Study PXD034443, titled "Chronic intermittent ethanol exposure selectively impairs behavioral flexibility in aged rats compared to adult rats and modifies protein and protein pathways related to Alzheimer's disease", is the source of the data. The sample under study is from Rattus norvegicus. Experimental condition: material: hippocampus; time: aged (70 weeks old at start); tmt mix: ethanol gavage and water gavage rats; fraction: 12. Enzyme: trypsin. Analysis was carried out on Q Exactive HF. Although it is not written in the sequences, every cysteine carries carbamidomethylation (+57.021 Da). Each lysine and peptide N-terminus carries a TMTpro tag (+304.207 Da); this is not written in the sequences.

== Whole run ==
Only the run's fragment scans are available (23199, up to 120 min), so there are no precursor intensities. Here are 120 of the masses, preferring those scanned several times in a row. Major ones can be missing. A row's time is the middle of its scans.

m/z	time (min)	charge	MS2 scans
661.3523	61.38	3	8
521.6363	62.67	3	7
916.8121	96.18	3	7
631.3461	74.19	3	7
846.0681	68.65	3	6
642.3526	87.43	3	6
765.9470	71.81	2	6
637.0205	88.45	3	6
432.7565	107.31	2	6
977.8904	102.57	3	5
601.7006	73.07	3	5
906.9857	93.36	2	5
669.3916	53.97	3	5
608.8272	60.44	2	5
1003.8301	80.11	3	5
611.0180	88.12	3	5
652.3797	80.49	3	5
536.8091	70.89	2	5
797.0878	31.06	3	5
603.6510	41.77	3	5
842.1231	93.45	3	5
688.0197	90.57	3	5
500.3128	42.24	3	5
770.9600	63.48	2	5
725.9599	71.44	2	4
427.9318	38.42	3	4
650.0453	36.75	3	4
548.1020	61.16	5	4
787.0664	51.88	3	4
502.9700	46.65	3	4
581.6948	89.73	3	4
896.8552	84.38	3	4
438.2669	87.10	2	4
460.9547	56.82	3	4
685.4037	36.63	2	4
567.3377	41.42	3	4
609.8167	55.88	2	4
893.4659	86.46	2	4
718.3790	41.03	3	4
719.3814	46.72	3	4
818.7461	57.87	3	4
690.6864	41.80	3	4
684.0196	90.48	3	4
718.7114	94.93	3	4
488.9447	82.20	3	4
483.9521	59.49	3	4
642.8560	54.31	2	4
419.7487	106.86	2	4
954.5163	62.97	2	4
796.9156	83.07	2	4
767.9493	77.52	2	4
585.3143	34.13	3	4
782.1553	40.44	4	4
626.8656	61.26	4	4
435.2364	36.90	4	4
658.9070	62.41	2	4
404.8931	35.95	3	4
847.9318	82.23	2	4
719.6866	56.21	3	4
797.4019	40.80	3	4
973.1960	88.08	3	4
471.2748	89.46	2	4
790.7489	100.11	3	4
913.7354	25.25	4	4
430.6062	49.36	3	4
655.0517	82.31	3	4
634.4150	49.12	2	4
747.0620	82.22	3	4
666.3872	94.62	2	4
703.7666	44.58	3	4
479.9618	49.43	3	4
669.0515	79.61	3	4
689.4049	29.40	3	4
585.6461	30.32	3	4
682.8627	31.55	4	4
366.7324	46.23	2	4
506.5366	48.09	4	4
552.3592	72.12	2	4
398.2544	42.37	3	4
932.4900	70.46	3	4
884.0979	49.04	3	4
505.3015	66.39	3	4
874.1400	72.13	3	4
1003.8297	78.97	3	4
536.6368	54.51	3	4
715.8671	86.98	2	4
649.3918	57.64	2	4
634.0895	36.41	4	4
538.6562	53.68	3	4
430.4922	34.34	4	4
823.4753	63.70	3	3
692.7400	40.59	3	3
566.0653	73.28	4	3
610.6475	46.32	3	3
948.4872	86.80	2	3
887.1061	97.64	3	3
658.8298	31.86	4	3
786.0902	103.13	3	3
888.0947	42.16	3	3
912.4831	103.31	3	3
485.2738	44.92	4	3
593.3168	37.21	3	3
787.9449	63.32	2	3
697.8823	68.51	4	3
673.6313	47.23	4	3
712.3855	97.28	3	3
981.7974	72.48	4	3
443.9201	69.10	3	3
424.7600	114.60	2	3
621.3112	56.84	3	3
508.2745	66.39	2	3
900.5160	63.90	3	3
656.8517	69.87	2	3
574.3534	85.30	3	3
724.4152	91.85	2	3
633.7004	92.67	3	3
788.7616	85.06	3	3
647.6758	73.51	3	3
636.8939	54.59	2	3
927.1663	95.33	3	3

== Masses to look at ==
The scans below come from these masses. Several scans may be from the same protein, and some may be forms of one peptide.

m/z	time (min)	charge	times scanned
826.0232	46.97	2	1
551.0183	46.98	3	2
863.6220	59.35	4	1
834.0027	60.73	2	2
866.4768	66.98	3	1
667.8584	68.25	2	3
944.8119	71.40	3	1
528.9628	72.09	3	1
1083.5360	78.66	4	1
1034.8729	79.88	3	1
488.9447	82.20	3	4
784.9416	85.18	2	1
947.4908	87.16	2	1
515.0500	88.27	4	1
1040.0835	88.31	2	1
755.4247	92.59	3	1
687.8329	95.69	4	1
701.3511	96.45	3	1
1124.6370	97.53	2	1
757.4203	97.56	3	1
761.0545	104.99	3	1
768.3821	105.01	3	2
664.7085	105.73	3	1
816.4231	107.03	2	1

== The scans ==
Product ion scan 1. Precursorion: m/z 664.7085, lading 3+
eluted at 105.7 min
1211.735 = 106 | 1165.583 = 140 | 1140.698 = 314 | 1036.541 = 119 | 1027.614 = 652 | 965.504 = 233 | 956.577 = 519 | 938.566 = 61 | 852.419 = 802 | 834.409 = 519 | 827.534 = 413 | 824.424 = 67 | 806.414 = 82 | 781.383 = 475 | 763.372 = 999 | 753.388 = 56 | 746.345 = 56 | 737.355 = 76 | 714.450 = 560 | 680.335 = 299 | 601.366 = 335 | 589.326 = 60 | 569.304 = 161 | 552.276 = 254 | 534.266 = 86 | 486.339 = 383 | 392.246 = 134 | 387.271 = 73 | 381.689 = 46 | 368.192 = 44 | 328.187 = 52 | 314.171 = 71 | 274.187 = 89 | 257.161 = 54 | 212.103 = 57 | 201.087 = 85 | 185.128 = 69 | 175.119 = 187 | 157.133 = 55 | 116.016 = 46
Identified fragments: 175.119 y1, 274.187 y2, 387.271 y3, 486.339 y4, 601.366 y5, 714.450 y6, 827.534 y7, 956.577 y8, 1027.614 y9, 1140.698 y10, 1211.735 y11, 392.246 b1, 552.276 b2, 680.335 b3, 781.383 b4, 852.419 b5, 965.504 b6, 1036.541 b7, 1165.583 b8, 257.161 y2-NH3, 938.566 y8-H2O, 534.266 b2-H2O, 763.372 b4-H2O, 834.409 b5-H2O, 753.388 a4, 824.424 a5, 157.133 AL-CO internal, 185.128 AL internal, 201.087 AE internal, 314.171 LAE internal, 328.187 LDV internal
Peptide matches:
#1 SCQTALAEILDVLVR 99%
From: Isoleucine--tRNA ligase, mitochondrial (Iars2, A0A0G2K261)

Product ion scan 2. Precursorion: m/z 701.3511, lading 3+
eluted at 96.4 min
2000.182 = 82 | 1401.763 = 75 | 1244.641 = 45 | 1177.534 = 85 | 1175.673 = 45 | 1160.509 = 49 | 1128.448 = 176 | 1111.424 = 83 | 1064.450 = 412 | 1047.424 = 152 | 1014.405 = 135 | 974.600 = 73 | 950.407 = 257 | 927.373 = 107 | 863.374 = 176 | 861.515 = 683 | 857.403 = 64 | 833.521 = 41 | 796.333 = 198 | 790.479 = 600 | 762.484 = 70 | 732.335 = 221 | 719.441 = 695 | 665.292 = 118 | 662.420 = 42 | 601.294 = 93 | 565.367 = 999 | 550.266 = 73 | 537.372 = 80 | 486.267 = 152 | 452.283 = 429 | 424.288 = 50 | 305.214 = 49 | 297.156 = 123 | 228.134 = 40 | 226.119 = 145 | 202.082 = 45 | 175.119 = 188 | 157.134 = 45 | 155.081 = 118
Identified fragments: 175.119 y1, 550.266 y4, 665.292 y5, 796.333 y6, 927.373 y7, 1014.405 y8, 1128.448 y9, 452.283 b1, 565.367 b2, 662.420 b3, 719.441 b4, 790.479 b5, 861.515 b6, 974.600 b7, 1175.673 b9, 486.267 y4-CH4SO, 601.294 y5-CH4SO, 732.335 y6-CH4SO, 863.374 y7-CH4SO, 950.407 y8-CH4SO, 1064.450 y9-CH4SO, 1111.424 y9-NH3, 1177.534 y10-CH4SO, 424.288 a1, 537.372 a2, 762.484 a5, 833.521 a6, 155.081 PG internal, 202.082 NS internal, 226.119 PGA internal, 228.134 LN internal, 297.156 PGAA internal, 305.214 tag ion
Peptide matches:
#1 FIPGAALNSMMDM(+15.99)LDR 99%
From: Isoleucine--tRNA ligase, mitochondrial (Iars2, A0A0G2K261)

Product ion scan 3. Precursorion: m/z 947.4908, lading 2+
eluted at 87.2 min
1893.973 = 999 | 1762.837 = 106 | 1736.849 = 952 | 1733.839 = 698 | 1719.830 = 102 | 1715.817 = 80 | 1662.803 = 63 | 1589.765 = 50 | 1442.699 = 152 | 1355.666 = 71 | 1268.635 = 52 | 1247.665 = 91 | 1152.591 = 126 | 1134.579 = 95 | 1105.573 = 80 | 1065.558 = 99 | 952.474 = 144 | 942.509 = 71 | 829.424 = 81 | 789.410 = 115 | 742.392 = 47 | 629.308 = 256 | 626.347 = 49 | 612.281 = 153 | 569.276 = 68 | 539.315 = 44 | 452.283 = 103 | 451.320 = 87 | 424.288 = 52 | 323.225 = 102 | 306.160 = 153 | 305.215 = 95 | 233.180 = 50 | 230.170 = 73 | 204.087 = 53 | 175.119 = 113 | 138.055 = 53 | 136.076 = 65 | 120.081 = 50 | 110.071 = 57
Identified fragments: 175.119 y1, 306.160 y2, 629.308 y5, 742.392 y6, 829.424 y7, 942.509 y8, 1105.573 y9, 1268.635 y10, 1355.666 y11, 1442.699 y12, 452.283 b1, 539.315 b2, 626.347 b3, 789.410 b4, 952.474 b5, 1065.558 b6, 1152.591 b7, 612.281 y5-NH3, 1134.579 b7-H2O, 1247.665 b8-H2O, 424.288 a1, 1893.973 parent, 120.081 F immonium, 136.076 Y immonium, 305.215 tag ion
Peptide matches:
#1 FSSYYLSLPPEMR 99%
From: Asparagine synthetase [glutamine-hydrolyzing] (Asns, P49088)

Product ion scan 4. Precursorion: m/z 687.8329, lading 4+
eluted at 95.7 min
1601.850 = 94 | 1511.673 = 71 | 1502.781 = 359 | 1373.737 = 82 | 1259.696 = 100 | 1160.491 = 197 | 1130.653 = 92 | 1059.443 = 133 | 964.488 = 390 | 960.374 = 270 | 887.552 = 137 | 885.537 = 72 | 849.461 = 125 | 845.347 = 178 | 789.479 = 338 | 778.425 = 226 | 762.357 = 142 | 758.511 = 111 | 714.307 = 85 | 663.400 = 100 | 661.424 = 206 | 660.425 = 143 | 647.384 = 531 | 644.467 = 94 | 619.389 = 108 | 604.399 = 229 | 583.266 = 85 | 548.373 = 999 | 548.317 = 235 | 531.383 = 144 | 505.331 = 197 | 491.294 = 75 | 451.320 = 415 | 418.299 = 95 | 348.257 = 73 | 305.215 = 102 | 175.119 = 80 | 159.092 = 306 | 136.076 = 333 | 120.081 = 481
Identified fragments: 451.320 y1, 548.373 y2, 663.400 y3, 491.294 b1, 548.317 b2, 647.384 b3, 778.425 b4, 849.461 b5, 964.488 b6, 1511.673 b10, 619.389 a3, 120.081 F immonium, 136.076 Y immonium, 159.092 W immonium, 305.215 tag ion
Peptide matches:
#1 WGVMADWSNCYYTFDPK 99%
From: Isoleucine--tRNA ligase, mitochondrial (Iars2, A0A0G2K261)

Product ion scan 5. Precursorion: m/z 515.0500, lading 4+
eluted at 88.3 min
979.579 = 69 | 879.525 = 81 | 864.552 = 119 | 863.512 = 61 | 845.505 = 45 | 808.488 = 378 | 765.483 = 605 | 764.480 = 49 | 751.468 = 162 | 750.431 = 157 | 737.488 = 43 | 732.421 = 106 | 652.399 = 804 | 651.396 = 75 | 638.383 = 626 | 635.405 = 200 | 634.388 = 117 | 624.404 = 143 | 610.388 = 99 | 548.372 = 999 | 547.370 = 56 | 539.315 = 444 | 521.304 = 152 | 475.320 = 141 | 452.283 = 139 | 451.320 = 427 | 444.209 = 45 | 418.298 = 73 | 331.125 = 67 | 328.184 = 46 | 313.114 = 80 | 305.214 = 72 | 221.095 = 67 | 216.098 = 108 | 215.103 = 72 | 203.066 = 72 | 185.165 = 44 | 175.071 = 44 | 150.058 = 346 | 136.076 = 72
Identified fragments: 451.320 y1, 548.372 y2, 635.405 y3, 750.431 y4, 863.512 y5, 452.283 b1, 539.315 b2, 652.399 b3, 765.483 b4, 864.552 b5, 979.579 b6, 732.421 y4-H2O, 845.505 y5-H2O, 521.304 b2-H2O, 634.388 b3-H2O, 624.404 a3, 737.488 a4, 175.071 DS-CO internal, 203.066 DS internal, 215.103 VD internal, 216.098 SQ internal, 313.114 DSQ-H2O internal, 328.184 LVD internal, 331.125 DSQ internal, 444.209 DSQL internal, 305.214 tag ion
Peptide matches:
#1 FSLLVDSQLDSPK 99%
From: Contactin-associated protein 1 (Cntnap1, P97846)

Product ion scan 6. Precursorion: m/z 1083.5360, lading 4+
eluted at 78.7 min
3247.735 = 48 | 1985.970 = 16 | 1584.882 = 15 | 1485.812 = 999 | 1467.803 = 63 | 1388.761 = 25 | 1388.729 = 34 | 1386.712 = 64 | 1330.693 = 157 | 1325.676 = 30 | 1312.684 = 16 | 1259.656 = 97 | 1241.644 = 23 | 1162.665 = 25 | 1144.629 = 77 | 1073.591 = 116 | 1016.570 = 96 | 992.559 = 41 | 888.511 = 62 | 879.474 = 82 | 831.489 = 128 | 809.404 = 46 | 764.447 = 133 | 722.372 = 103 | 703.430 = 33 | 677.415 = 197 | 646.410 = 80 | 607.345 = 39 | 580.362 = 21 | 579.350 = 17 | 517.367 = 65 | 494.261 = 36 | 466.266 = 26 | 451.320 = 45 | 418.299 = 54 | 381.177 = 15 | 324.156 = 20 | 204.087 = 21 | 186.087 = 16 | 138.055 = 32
Identified fragments: 451.320 y1, 580.362 y2, 677.415 y3, 764.447 y4, 879.474 y5, 992.559 y6, 1162.665 y8, 1388.761 y10, 1485.812 y11, 1584.882 y12, 418.299 b1, 517.367 b2, 646.410 b3, 703.430 b4, 831.489 b5, 888.511 b6, 1016.570 b7, 1073.591 b8, 1144.629 b9, 1259.656 b10, 1330.693 b11, 1985.970 b18, 1467.803 y11-H2O, 1241.644 b10-H2O, 1312.684 b11-H2O, 186.087 GQ internal, 324.156 PPE internal, 381.177 PPEG internal, 494.261 PPEGL internal, 607.345 PPEGLL internal
Peptide matches:
#1 IVEGQGQGADAGPSADEVNNNTCSAVPPEGLLDSPEK 99%
From: Kinesin-like protein KIF1A (Kif1a, F1M4A4)

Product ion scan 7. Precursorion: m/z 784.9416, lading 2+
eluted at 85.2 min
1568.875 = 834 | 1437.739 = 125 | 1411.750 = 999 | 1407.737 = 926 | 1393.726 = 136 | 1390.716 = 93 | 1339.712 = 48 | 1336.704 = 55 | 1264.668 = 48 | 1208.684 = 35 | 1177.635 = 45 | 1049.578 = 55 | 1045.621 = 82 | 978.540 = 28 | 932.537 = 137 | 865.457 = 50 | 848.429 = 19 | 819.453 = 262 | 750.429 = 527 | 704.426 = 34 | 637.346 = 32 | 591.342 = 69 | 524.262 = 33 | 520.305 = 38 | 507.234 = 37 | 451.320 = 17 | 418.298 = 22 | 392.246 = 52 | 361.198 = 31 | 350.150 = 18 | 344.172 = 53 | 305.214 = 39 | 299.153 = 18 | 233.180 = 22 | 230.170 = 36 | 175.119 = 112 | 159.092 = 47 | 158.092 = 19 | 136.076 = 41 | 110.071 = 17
Identified fragments: 175.119 y1, 361.198 y2, 524.262 y3, 637.346 y4, 750.429 y5, 865.457 y6, 978.540 y7, 1049.578 y8, 1177.635 y9, 392.246 b1, 520.305 b2, 591.342 b3, 704.426 b4, 819.453 b5, 932.537 b6, 1045.621 b7, 1208.684 b8, 158.092 y1-NH3, 344.172 y2-NH3, 507.234 y3-NH3, 848.429 y6-NH3, 1568.875 parent, 136.076 Y immonium, 159.092 W immonium, 305.214 tag ion
Peptide matches:
#1 SQAIDLLYWR 99%
From: Isoform RTN1-S of Reticulon-1 (Rtn1, Q64548-2)

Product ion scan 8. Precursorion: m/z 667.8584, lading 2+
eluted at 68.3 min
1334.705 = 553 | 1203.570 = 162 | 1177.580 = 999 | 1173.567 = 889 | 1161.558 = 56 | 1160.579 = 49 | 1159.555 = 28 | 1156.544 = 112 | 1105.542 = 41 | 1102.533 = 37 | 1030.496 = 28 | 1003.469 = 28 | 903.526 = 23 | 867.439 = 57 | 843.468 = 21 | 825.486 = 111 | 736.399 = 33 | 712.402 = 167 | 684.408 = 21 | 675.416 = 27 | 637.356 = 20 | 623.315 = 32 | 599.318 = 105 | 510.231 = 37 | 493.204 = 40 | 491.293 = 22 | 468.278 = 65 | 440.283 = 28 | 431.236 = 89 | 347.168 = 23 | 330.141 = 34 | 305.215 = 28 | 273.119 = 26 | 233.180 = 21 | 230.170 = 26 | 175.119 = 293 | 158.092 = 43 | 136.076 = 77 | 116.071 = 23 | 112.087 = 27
Identified fragments: 175.119 y1, 347.168 y3, 510.231 y4, 623.315 y5, 736.399 y6, 867.439 y7, 468.278 b1, 599.318 b2, 712.402 b3, 825.486 b4, 158.092 y1-NH3, 273.119 y2-NH3, 330.141 y3-NH3, 493.204 y4-NH3, 440.283 a1, 684.408 a3, 1334.705 parent, 112.087 R-NH3 immonium, 136.076 Y immonium, 305.215 tag ion
Peptide matches:
#1 YMLLYGDR 99%
From: Contactin-associated protein 1 (Cntnap1, P97846)
Likely co-fragmented peptide: WLAIDANAR, charge 2, m/z 667.38; its peaks: 431.236 y4, 675.416 b3, 843.468 y8, 903.526 b5

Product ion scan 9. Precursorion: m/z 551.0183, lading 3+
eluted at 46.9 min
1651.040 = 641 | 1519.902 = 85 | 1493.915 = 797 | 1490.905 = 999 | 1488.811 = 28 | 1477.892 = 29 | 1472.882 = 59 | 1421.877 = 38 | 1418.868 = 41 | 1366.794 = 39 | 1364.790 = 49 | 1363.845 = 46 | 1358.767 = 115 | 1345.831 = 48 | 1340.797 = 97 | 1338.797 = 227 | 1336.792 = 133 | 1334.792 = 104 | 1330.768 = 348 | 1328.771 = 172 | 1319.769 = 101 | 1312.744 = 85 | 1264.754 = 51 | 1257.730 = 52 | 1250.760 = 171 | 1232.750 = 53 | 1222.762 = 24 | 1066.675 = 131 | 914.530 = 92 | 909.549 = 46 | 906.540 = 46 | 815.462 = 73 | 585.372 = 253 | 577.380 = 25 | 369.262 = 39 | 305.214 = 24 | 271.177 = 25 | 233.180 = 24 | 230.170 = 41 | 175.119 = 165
Identified fragments: 175.119 y1, 585.372 y5, 815.462 y7, 914.530 y8, 369.262 b1^2, 1066.675 b4, 1250.760 b6, 1363.845 b7, 271.177 y2-NH3, 1232.750 b6-H2O, 1345.831 b7-H2O, 1222.762 a6, 1651.040 parent, 305.214 tag ion
Peptide matches:
#1 KVTEPSILR 99%
From: Kinesin-like protein KIF1A (Kif1a, F1M4A4)

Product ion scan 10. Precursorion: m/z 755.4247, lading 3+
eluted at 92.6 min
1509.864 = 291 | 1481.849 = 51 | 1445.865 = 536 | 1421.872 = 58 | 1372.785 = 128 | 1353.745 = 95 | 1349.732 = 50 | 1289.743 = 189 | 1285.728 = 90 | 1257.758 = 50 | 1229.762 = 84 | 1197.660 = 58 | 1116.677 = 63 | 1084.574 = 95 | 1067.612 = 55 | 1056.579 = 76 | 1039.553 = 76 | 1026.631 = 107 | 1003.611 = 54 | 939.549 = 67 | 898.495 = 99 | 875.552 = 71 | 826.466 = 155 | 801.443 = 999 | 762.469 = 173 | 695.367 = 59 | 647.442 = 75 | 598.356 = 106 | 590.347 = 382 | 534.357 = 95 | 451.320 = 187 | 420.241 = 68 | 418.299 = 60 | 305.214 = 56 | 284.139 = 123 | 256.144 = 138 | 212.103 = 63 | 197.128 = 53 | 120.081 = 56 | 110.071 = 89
Identified fragments: 451.320 y1, 598.356 y2, 826.466 y4, 939.549 y5, 1067.612 y6, 418.299 b1, 590.347 b3, 801.443 b5, 898.495 b6, 1084.574 b7, 1197.660 b8, 534.357 y2-CH4SO, 647.442 y3-CH4SO, 762.469 y4-CH4SO, 875.552 y5-CH4SO, 1003.611 y6-CH4SO, 1056.579 a7, 212.103 PN internal, 256.144 PW-CO internal, 284.139 PW internal, 305.214 tag ion
Peptide matches:
#1 IGDPNPWLQIDLM(+15.99)K 99%
From: Contactin-associated protein 1 (Cntnap1, P97846)

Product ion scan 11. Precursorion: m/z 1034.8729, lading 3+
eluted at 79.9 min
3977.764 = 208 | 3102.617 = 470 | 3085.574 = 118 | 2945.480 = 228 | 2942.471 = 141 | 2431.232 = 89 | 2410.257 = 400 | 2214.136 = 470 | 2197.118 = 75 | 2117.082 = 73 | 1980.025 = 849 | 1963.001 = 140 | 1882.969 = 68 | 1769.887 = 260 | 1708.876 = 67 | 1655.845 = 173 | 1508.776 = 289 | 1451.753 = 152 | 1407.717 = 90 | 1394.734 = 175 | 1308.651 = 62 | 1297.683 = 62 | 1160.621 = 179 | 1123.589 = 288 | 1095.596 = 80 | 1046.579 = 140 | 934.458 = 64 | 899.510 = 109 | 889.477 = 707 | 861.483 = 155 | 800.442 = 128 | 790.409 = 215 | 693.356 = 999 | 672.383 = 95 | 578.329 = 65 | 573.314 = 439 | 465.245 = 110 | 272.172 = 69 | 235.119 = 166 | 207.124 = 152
Identified fragments: 272.172 y2, 573.314 y5, 672.383 y6, 800.442 y7, 899.510 y8, 1046.579 y9, 1160.621 y10, 1297.683 y11, 1394.734 y12, 1451.753 y13, 1508.776 y14, 1655.845 y15, 1769.887 y16, 1882.969 y17, 1980.025 y18, 2117.082 y19, 2214.136 y20, 2410.257 y22, 465.245 b1, 578.329 b2, 693.356 b3, 790.409 b4, 889.477 b5, 1123.589 b7, 1708.876 b13, 2431.232 b19, 1963.001 y18-NH3, 2197.118 y20-NH3, 1407.717 b23-NH3^2, 861.483 a5, 1095.596 a7, 3102.617 parent, 207.124 PH-CO internal, 235.119 PH internal
Peptide matches:
#1 CLDPVPHPINFGGPHNFVQVPGFPR 99%
From: Contactin-associated protein 1 (Cntnap1, P97846)

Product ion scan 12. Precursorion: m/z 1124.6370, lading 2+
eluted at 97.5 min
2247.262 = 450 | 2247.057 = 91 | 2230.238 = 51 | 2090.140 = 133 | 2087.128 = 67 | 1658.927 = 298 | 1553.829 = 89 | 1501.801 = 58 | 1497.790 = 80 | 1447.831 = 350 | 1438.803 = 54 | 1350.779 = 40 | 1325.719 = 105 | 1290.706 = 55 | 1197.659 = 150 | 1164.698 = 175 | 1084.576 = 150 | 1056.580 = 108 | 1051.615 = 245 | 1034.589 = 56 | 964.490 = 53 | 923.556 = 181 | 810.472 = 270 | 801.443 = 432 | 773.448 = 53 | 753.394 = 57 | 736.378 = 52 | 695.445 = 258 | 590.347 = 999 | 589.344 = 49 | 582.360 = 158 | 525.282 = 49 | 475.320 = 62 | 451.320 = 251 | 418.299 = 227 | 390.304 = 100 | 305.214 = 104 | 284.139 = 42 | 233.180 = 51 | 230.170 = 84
Compared with scan 10, this peptide measures about 15.99 Da lighter. The peaks in common include scan 10's b1, b3, b5, b7, b8 and y1. Shifted by that mass: that scan's y2 to 582.360, y4 to 810.472, y5 to 923.556, y6 to 1051.615.
Identified fragments: 451.320 y1, 582.360 y2, 695.445 y3, 810.472 y4, 923.556 y5, 1051.615 y6, 1164.698 y7, 1350.779 y8, 1447.831 y9, 1658.927 y11, 418.299 b1, 475.320 b2, 590.347 b3, 801.443 b5, 1084.576 b7, 1197.659 b8, 1325.719 b9, 1438.803 b10, 1553.829 b11, 1034.589 y6-NH3, 390.304 a1, 773.448 a5, 1056.580 a7, 284.139 PW internal, 525.282 PWLQ internal, 736.378 PNPWLQ internal, 753.394 PWLQID internal, 305.214 tag ion
Peptide matches:
#1 IGDPNPWLQIDLMK 99%
From: Contactin-associated protein 1 (Cntnap1, P97846)

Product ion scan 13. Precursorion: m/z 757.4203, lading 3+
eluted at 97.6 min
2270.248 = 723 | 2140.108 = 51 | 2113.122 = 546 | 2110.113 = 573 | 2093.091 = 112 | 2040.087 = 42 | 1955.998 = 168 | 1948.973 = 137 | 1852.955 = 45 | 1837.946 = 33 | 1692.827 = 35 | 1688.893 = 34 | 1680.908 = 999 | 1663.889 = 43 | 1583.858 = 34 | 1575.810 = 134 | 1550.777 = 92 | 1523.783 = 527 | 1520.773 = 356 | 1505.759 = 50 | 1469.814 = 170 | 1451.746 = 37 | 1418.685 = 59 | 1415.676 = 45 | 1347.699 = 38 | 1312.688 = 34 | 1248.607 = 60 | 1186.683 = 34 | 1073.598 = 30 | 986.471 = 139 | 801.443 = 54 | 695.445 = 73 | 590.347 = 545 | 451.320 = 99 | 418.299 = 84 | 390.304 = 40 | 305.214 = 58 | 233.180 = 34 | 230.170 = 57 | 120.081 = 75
Against scan 12, this peptide measures about 21.98 Da heavier. Shared peaks include scan 12's b1, b3, b5, y1 and y3. Moved by the same mass: scan 12's b11 to 1575.810, y6 to 1073.598, y7 to 1186.683, y9 to 1469.814, y11 to 1680.908.
Identified fragments: 451.320 y1, 695.445 y3, 1073.598 y6, 1186.683 y7, 1469.814 y9, 1583.858 y10, 1680.908 y11, 1852.955 y13, 418.299 b1, 590.347 b3, 801.443 b5, 1575.810 b11, 1688.893 b12, 1663.889 y11-NH3, 390.304 a1, 2270.248 parent, 305.214 tag ion
Peptide matches:
#1 IGDPNPWLQIDLMK, carrying a sodium ion in place of a proton (+21.982 Da) at an undetermined site 90%
From: Contactin-associated protein 1 (Cntnap1, P97846)

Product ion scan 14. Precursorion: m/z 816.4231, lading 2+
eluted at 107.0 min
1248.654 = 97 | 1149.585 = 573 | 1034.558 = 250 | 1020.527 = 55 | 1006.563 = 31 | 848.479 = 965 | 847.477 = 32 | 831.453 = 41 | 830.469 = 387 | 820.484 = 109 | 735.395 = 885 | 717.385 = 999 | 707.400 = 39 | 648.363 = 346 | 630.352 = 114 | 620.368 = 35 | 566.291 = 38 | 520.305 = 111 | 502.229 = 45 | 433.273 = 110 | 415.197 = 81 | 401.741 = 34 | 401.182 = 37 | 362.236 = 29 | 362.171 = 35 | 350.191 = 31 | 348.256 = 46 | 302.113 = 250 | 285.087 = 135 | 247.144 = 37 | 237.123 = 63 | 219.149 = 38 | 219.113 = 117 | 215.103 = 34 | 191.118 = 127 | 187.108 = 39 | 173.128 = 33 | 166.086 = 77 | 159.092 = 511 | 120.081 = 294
Identified fragments: 166.086 y1, 237.123 y2, 362.236 b1, 433.273 b2, 520.305 b3, 648.363 b4, 735.395 b5, 848.479 b6, 1034.558 b7, 1149.585 b8, 1248.654 b9, 219.113 y2-H2O, 630.352 b4-H2O, 717.385 b5-H2O, 830.469 b6-H2O, 831.453 b6-NH3, 620.368 a4, 707.400 a5, 820.484 a6, 1006.563 a7, 187.108 DV-CO internal, 215.103 DV internal, 219.149 VF-CO internal, 247.144 VF internal, 302.113 WD internal, 362.171 DVF internal, 401.182 WDV internal, 415.197 LWD internal, 502.229 SLWD internal, 120.081 F immonium, 159.092 W immonium
Peptide matches:
#1 GASQSLWDVFAF 99%
From: Contactin-associated protein 1 (Cntnap1, P97846)

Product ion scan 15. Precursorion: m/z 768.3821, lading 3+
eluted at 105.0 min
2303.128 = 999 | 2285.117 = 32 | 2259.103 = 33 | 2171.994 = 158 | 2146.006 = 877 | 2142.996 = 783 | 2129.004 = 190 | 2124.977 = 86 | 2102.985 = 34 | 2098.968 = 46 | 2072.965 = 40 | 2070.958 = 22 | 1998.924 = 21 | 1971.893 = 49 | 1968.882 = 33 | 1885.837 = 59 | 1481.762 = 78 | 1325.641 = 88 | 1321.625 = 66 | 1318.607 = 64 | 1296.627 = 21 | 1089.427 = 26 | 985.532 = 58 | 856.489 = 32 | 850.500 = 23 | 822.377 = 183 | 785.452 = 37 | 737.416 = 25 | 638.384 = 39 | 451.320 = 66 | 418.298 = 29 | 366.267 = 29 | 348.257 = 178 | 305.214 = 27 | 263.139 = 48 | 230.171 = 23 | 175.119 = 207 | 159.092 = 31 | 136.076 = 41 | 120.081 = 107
Identified fragments: 175.119 y1, 822.377 y7, 1296.627 y11, 1885.837 y16, 418.298 b1, 638.384 b3, 785.452 b4, 856.489 b5, 1481.762 b10, 2129.004 b16, 2303.128 parent, 120.081 F immonium, 136.076 Y immonium, 305.214 tag ion
Peptide matches:
#1 LGYFAEVLFDTCGITDR plus a sodium ion in place of a proton (+21.982 Da), site not determined 40%
From: Contactin-associated protein 1 (Cntnap1, P97846), if the peptide is right

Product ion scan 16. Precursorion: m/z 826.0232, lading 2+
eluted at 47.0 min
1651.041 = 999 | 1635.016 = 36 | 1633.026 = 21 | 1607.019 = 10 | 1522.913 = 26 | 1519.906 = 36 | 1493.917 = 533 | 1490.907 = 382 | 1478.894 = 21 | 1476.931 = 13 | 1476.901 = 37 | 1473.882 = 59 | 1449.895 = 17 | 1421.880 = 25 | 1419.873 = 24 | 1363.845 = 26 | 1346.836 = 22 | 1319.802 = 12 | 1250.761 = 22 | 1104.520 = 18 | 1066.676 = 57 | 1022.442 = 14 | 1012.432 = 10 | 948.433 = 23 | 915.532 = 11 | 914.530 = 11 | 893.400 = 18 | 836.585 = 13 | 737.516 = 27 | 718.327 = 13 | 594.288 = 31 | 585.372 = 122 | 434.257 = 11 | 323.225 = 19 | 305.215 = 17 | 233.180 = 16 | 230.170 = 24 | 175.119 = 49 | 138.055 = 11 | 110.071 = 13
Same neutral mass as scan 9, at another charge and at about the same time. Shared peaks include scan 9's b4, b6, b7, y1, y5 and y8.
Identified fragments: 175.119 y1, 585.372 y5, 914.530 y8, 737.516 b1, 836.585 b2, 1066.676 b4, 1250.761 b6, 1363.845 b7, 1476.931 b8, 1651.041 parent, 305.215 tag ion, 915.532 y8 13C
Peptide matches:
#1 KVTEPSILR 90%
From: Kinesin-like protein KIF1A (Kif1a, F1M4A4)

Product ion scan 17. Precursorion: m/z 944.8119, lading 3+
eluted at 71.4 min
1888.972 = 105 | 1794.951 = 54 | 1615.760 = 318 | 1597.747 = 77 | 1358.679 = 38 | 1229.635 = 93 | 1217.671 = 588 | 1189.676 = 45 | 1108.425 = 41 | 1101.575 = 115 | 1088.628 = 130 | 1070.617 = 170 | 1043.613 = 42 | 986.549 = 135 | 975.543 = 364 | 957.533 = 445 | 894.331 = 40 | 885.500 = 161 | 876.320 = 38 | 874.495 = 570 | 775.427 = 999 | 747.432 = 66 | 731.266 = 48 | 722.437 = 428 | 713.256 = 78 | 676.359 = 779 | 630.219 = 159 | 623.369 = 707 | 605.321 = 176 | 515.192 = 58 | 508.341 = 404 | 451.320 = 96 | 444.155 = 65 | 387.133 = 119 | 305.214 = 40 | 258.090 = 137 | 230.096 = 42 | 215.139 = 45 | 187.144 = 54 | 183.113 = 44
Identified fragments: 451.320 y1, 508.341 y2, 623.369 y3, 722.437 y4, 885.500 y5, 986.549 y6, 1101.575 y7, 1229.635 y9, 1358.679 y10, 1615.760 y12, 605.321 b4, 676.359 b5, 775.427 b6, 874.495 b7, 975.543 b8, 1088.628 b9, 1217.671 b10, 1597.747 y12-H2O, 957.533 b8-H2O, 1070.617 b9-H2O, 747.432 a6, 1189.676 a10, 187.144 TL-CO internal, 215.139 TL internal, 230.096 PC-CO internal, 258.090 PC internal, 387.133 EPC internal, 444.155 PCEG internal, 515.192 PCEGA internal, 630.219 PCEGAD internal, 305.214 tag ion
Peptide matches:
#1 GGGEAVVTLEPCEGADTYVN(+0.98)GK 99%
From: Kinesin-like protein KIF1A (Kif1a, F1M4A4)

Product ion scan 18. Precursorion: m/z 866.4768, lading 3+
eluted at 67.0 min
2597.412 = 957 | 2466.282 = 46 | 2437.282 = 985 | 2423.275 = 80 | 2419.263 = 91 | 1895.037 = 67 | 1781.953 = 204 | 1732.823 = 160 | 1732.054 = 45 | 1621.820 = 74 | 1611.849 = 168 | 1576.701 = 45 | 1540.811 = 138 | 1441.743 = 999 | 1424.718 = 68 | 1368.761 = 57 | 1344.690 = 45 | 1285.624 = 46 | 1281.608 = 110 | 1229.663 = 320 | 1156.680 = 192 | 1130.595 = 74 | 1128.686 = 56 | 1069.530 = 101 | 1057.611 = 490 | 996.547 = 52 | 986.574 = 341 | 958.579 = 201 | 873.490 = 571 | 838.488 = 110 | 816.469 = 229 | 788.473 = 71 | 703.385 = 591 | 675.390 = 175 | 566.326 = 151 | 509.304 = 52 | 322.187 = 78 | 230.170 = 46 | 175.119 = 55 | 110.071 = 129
Identified fragments: 175.119 y1, 838.488 y4, 1130.595 y6, 1229.663 y7, 1344.690 y8, 1441.743 y9, 1540.811 y10, 1611.849 y11, 1781.953 y13, 1895.037 y14, 509.304 b2, 566.326 b3, 703.385 b4, 816.469 b5, 873.490 b6, 986.574 b7, 1057.611 b8, 1156.680 b9, 1368.761 b11, 1424.718 y9-NH3, 675.390 a4, 788.473 a5, 958.579 a7, 1128.686 a9, 2597.412 parent, 110.071 H immonium
Peptide matches:
#1 GFGHIGIAVPDVYEACKR 99%
From: Lactoylglutathione lyase (Glo1, Q6P7Q4)

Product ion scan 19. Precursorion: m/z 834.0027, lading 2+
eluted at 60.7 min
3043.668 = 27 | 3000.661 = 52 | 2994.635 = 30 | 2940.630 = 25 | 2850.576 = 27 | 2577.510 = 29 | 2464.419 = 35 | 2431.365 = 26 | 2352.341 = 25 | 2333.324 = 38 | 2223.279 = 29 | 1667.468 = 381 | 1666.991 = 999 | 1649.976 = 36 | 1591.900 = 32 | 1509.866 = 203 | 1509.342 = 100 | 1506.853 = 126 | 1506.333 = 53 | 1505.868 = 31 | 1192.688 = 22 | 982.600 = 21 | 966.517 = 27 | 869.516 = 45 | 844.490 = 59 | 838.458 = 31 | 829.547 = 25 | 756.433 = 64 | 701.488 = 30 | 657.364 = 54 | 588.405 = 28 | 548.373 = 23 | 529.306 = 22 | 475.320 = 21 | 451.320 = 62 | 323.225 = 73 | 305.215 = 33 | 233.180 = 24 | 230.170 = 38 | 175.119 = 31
Identified fragments: 451.320 y1, 838.458 y5, 966.517 y6, 1192.688 y8, 475.320 b2, 588.405 b3, 701.488 b4, 829.547 b5, 1666.991 parent, 305.215 tag ion
Peptide matches:
#1 GILLQANSDK 90%
From: Kinesin-like protein KIF1A (Kif1a, F1M4A4)

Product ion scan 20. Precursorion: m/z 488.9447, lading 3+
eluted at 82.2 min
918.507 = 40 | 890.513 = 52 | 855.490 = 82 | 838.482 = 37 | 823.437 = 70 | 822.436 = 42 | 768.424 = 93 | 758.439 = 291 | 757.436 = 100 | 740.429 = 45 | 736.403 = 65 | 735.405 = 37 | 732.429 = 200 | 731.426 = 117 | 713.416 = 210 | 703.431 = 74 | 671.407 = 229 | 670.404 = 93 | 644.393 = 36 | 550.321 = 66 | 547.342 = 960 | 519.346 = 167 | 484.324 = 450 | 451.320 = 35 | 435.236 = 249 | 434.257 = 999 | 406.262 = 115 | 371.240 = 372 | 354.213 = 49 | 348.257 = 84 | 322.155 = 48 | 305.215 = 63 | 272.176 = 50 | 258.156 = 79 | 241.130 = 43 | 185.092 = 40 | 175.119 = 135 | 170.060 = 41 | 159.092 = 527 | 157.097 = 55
Identified fragments: 175.119 y1, 322.155 y2, 435.236 y3, 434.257 b1, 547.342 b2, 644.393 b3, 731.426 b4, 258.156 y2-CH4SO, 371.240 y3-CH4SO, 484.324 y4-CH4SO, 670.404 y5-CH4SO, 757.436 y6-CH4SO, 713.416 b4-H2O, 406.262 a1, 519.346 a2, 703.431 a4, 157.097 PS-CO internal, 185.092 PS internal, 159.092 W immonium, 305.215 tag ion
Peptide matches:
#1 ELPSWILM(+15.99)R 99%
From: ATP synthase F(0) complex subunit f, mitochondrial (Atp5mf, D3ZAF6)

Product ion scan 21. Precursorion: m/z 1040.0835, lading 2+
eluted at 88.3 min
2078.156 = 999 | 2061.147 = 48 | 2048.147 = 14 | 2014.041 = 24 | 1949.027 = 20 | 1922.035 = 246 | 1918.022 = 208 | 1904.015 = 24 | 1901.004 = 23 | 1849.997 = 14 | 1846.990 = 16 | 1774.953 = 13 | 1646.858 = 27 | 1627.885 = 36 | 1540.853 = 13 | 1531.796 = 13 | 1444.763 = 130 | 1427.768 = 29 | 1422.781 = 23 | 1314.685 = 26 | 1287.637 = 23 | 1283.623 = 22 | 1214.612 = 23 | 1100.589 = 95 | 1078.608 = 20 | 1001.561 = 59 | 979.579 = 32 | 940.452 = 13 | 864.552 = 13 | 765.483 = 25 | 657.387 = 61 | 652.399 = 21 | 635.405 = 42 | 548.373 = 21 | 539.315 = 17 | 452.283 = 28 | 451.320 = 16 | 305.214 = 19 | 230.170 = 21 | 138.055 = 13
Against scan 5, the neutral mass is about 21.98 Da heavier. The peaks in common include that scan's b1, b2, b3, b4, b5, y1, y2 and y3. Shifted by that mass: that scan's b6 to 1001.561.
Identified fragments: 451.320 y1, 548.373 y2, 635.405 y3, 1078.608 y7, 1314.685 y9, 1427.768 y10, 1540.853 y11, 1627.885 y12, 452.283 b1, 539.315 b2, 652.399 b3, 765.483 b4, 864.552 b5, 1001.561 b6, 1444.763 b10, 1531.796 b11, 305.214 tag ion
Peptide matches:
#1 FSLLVDSQLDSPK with a sodium ion in place of a proton (+21.982 Da); the site is not settled 90%
From: Contactin-associated protein 1 (Cntnap1, P97846)

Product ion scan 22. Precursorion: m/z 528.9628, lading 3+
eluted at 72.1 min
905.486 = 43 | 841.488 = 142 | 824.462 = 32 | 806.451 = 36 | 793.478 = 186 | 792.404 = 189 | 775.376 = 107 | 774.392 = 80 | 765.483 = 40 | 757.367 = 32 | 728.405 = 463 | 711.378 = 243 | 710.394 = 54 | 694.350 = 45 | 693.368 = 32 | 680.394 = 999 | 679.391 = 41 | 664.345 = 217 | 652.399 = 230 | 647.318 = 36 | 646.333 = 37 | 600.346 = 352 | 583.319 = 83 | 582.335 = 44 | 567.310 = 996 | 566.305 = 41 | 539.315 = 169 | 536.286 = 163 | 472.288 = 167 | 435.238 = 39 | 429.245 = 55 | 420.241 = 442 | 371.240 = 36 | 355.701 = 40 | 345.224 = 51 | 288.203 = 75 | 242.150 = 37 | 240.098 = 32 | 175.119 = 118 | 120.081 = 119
Identified fragments: 175.119 y1, 288.203 y2, 435.238 y3, 536.286 y4, 664.345 y5, 792.404 y6, 905.486 y7, 583.319 y9^2, 420.241 b1, 567.310 b2, 680.394 b3, 793.478 b4, 371.240 y3-CH4SO, 472.288 y4-CH4SO, 600.346 y5-CH4SO, 646.333 y5-H2O, 647.318 y5-NH3, 728.405 y6-CH4SO, 774.392 y6-H2O, 775.376 y6-NH3, 841.488 y7-CH4SO, 539.315 a2, 652.399 a3, 765.483 a4, 242.150 LQ internal, 120.081 F immonium
Peptide matches:
#1 DFLLQQTM(+15.99)LR 99%
From: Lactoylglutathione lyase (Glo1, Q6P7Q4)

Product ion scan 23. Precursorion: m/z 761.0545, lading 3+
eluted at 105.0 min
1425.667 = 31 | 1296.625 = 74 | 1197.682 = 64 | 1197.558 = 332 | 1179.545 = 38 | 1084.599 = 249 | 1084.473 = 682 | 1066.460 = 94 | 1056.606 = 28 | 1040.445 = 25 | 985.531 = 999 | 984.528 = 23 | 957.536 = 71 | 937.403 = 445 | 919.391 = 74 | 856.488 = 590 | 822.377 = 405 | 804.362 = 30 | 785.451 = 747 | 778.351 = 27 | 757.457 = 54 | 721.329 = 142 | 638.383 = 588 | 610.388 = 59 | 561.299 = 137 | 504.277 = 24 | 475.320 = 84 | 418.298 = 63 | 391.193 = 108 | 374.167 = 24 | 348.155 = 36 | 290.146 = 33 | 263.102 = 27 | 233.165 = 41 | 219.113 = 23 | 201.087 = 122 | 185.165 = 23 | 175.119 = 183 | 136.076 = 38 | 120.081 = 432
Identified fragments: 175.119 y1, 290.146 y2, 391.193 y3, 504.277 y4, 561.299 y5, 721.329 y6, 822.377 y7, 937.403 y8, 1084.473 y9, 1197.558 y10, 1296.625 y11, 1425.667 y12, 418.298 b1, 475.320 b2, 638.383 b3, 785.451 b4, 856.488 b5, 985.531 b6, 1084.599 b7, 1197.682 b8, 374.167 y3-NH3, 804.362 y7-H2O, 919.391 y8-H2O, 1066.460 y9-H2O, 1179.545 y10-H2O, 610.388 a3, 757.457 a4, 957.536 a6, 1056.606 a7, 201.087 AE internal, 219.113 FA internal, 263.102 FD internal, 348.155 FAE internal, 120.081 F immonium, 136.076 Y immonium
Peptide matches:
#1 LGYFAEVLFDTCGITDR 99%
From: Contactin-associated protein 1 (Cntnap1, P97846)

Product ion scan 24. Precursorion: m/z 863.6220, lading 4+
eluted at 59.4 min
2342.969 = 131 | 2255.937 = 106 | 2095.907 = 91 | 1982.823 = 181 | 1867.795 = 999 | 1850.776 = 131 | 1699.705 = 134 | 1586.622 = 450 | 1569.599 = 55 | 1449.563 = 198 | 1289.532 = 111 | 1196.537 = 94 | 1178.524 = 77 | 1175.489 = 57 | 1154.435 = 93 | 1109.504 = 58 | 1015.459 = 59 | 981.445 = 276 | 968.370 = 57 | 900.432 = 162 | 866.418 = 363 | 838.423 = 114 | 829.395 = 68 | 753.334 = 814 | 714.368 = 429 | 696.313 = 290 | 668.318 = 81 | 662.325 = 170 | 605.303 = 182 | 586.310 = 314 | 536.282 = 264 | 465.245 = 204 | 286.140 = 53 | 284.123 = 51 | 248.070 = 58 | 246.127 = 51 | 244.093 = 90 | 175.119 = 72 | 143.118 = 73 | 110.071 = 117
Identified fragments: 175.119 y1, 586.310 y4, 714.368 y5, 829.395 y6, 900.432 y7, 1015.459 y8, 1175.489 y9, 1289.532 y10, 1449.563 y11, 1586.622 y12, 1699.705 y13, 1867.795 y15, 1982.823 y16, 2095.907 y17, 2255.937 y18, 2342.969 y19, 465.245 b1, 536.282 b2, 696.313 b3, 753.334 b4, 866.418 b5, 981.445 b6, 1109.504 b7, 1196.537 b8, 1569.599 y12-NH3, 1850.776 y15-NH3, 1178.524 b8-H2O, 668.318 a3, 838.423 a5, 244.093 DQ internal, 248.070 SC internal, 284.123 DPA internal, 286.140 GLD internal, 110.071 H immonium
Peptide matches:
#1 CACGLDQSCIDPALHCNCDADQPQWR 99%
From: Contactin-associated protein 1 (Cntnap1, P97846)

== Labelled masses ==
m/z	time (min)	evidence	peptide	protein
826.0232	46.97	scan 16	KVTEPSILR	Kif1a
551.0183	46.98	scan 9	KVTEPSILR	Kif1a
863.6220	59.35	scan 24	CACGLDQSCIDPALHCNCDADQPQWR	Cntnap1
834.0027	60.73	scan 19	GILLQANSDK	Kif1a
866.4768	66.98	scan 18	GFGHIGIAVPDVYEACKR	Glo1
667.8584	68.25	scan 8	YMLLYGDR	Cntnap1
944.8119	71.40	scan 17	GGGEAVVTLEPCEGADTYVN(+0.98)GK	Kif1a
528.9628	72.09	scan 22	DFLLQQTM(+15.99)LR	Glo1
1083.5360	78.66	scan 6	IVEGQGQGADAGPSADEVNNNTCSAVPPEGLLDSPEK	Kif1a
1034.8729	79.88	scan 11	CLDPVPHPINFGGPHNFVQVPGFPR	Cntnap1
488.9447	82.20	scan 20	ELPSWILM(+15.99)R	Atp5mf
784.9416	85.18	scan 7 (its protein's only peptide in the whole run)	SQAIDLLYWR	Rtn1 (rests on one peptide)
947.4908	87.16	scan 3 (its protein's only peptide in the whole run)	FSSYYLSLPPEMR	Asns (rests on one peptide)
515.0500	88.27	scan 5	FSLLVDSQLDSPK	Cntnap1
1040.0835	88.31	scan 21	FSLLVDSQLDSPK, carrying a sodium ion in place of a proton (+21.982 Da) at an undetermined site	Cntnap1
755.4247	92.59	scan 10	IGDPNPWLQIDLM(+15.99)K	Cntnap1
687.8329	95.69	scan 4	WGVMADWSNCYYTFDPK	Iars2
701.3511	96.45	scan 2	FIPGAALNSMMDM(+15.99)LDR	Iars2
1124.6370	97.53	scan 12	IGDPNPWLQIDLMK	Cntnap1
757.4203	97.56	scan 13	IGDPNPWLQIDLMK with a sodium ion in place of a proton (+21.982 Da) (unlocalised)	Cntnap1
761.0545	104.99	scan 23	LGYFAEVLFDTCGITDR	Cntnap1
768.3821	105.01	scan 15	LGYFAEVLFDTCGITDR, carrying a sodium ion in place of a proton (+21.982 Da) at an undetermined site (only a guess)	Cntnap1, if the peptide is right
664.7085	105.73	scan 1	SCQTALAEILDVLVR	Iars2
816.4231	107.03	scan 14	GASQSLWDVFAF	Cntnap1

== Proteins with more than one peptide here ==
- Scans 1, 2 and 4: 3 peptides of Isoleucine--tRNA ligase, mitochondrial (Iars2, A0A0G2K261). These scans cover residues 202-218, 501-516 and 818-832 of its 986 residues.
- Scans 5, 8, 10, 11, 12, 13, 14, 21, 23 and 24: 7 peptides of Contactin-associated protein 1 (Cntnap1, P97846). These scans cover residues 66-79, 101-108, 191-202, 356-380, 528-544, 716-741 and 1170-1182 of its 1381 residues. Scan 15 may belong here too.
- Scans 6, 9, 16, 17 and 19: 4 peptides of Kinesin-like protein KIF1A (Kif1a, F1M4A4). These scans cover residues 558-588, 952-988 and 1667-1676 of its 1707 residues.
- Scans 18 and 22: 2 peptides of Lactoylglutathione lyase (Glo1, Q6P7Q4). These scans cover residues 29-38 and 124-141 of its 184 residues.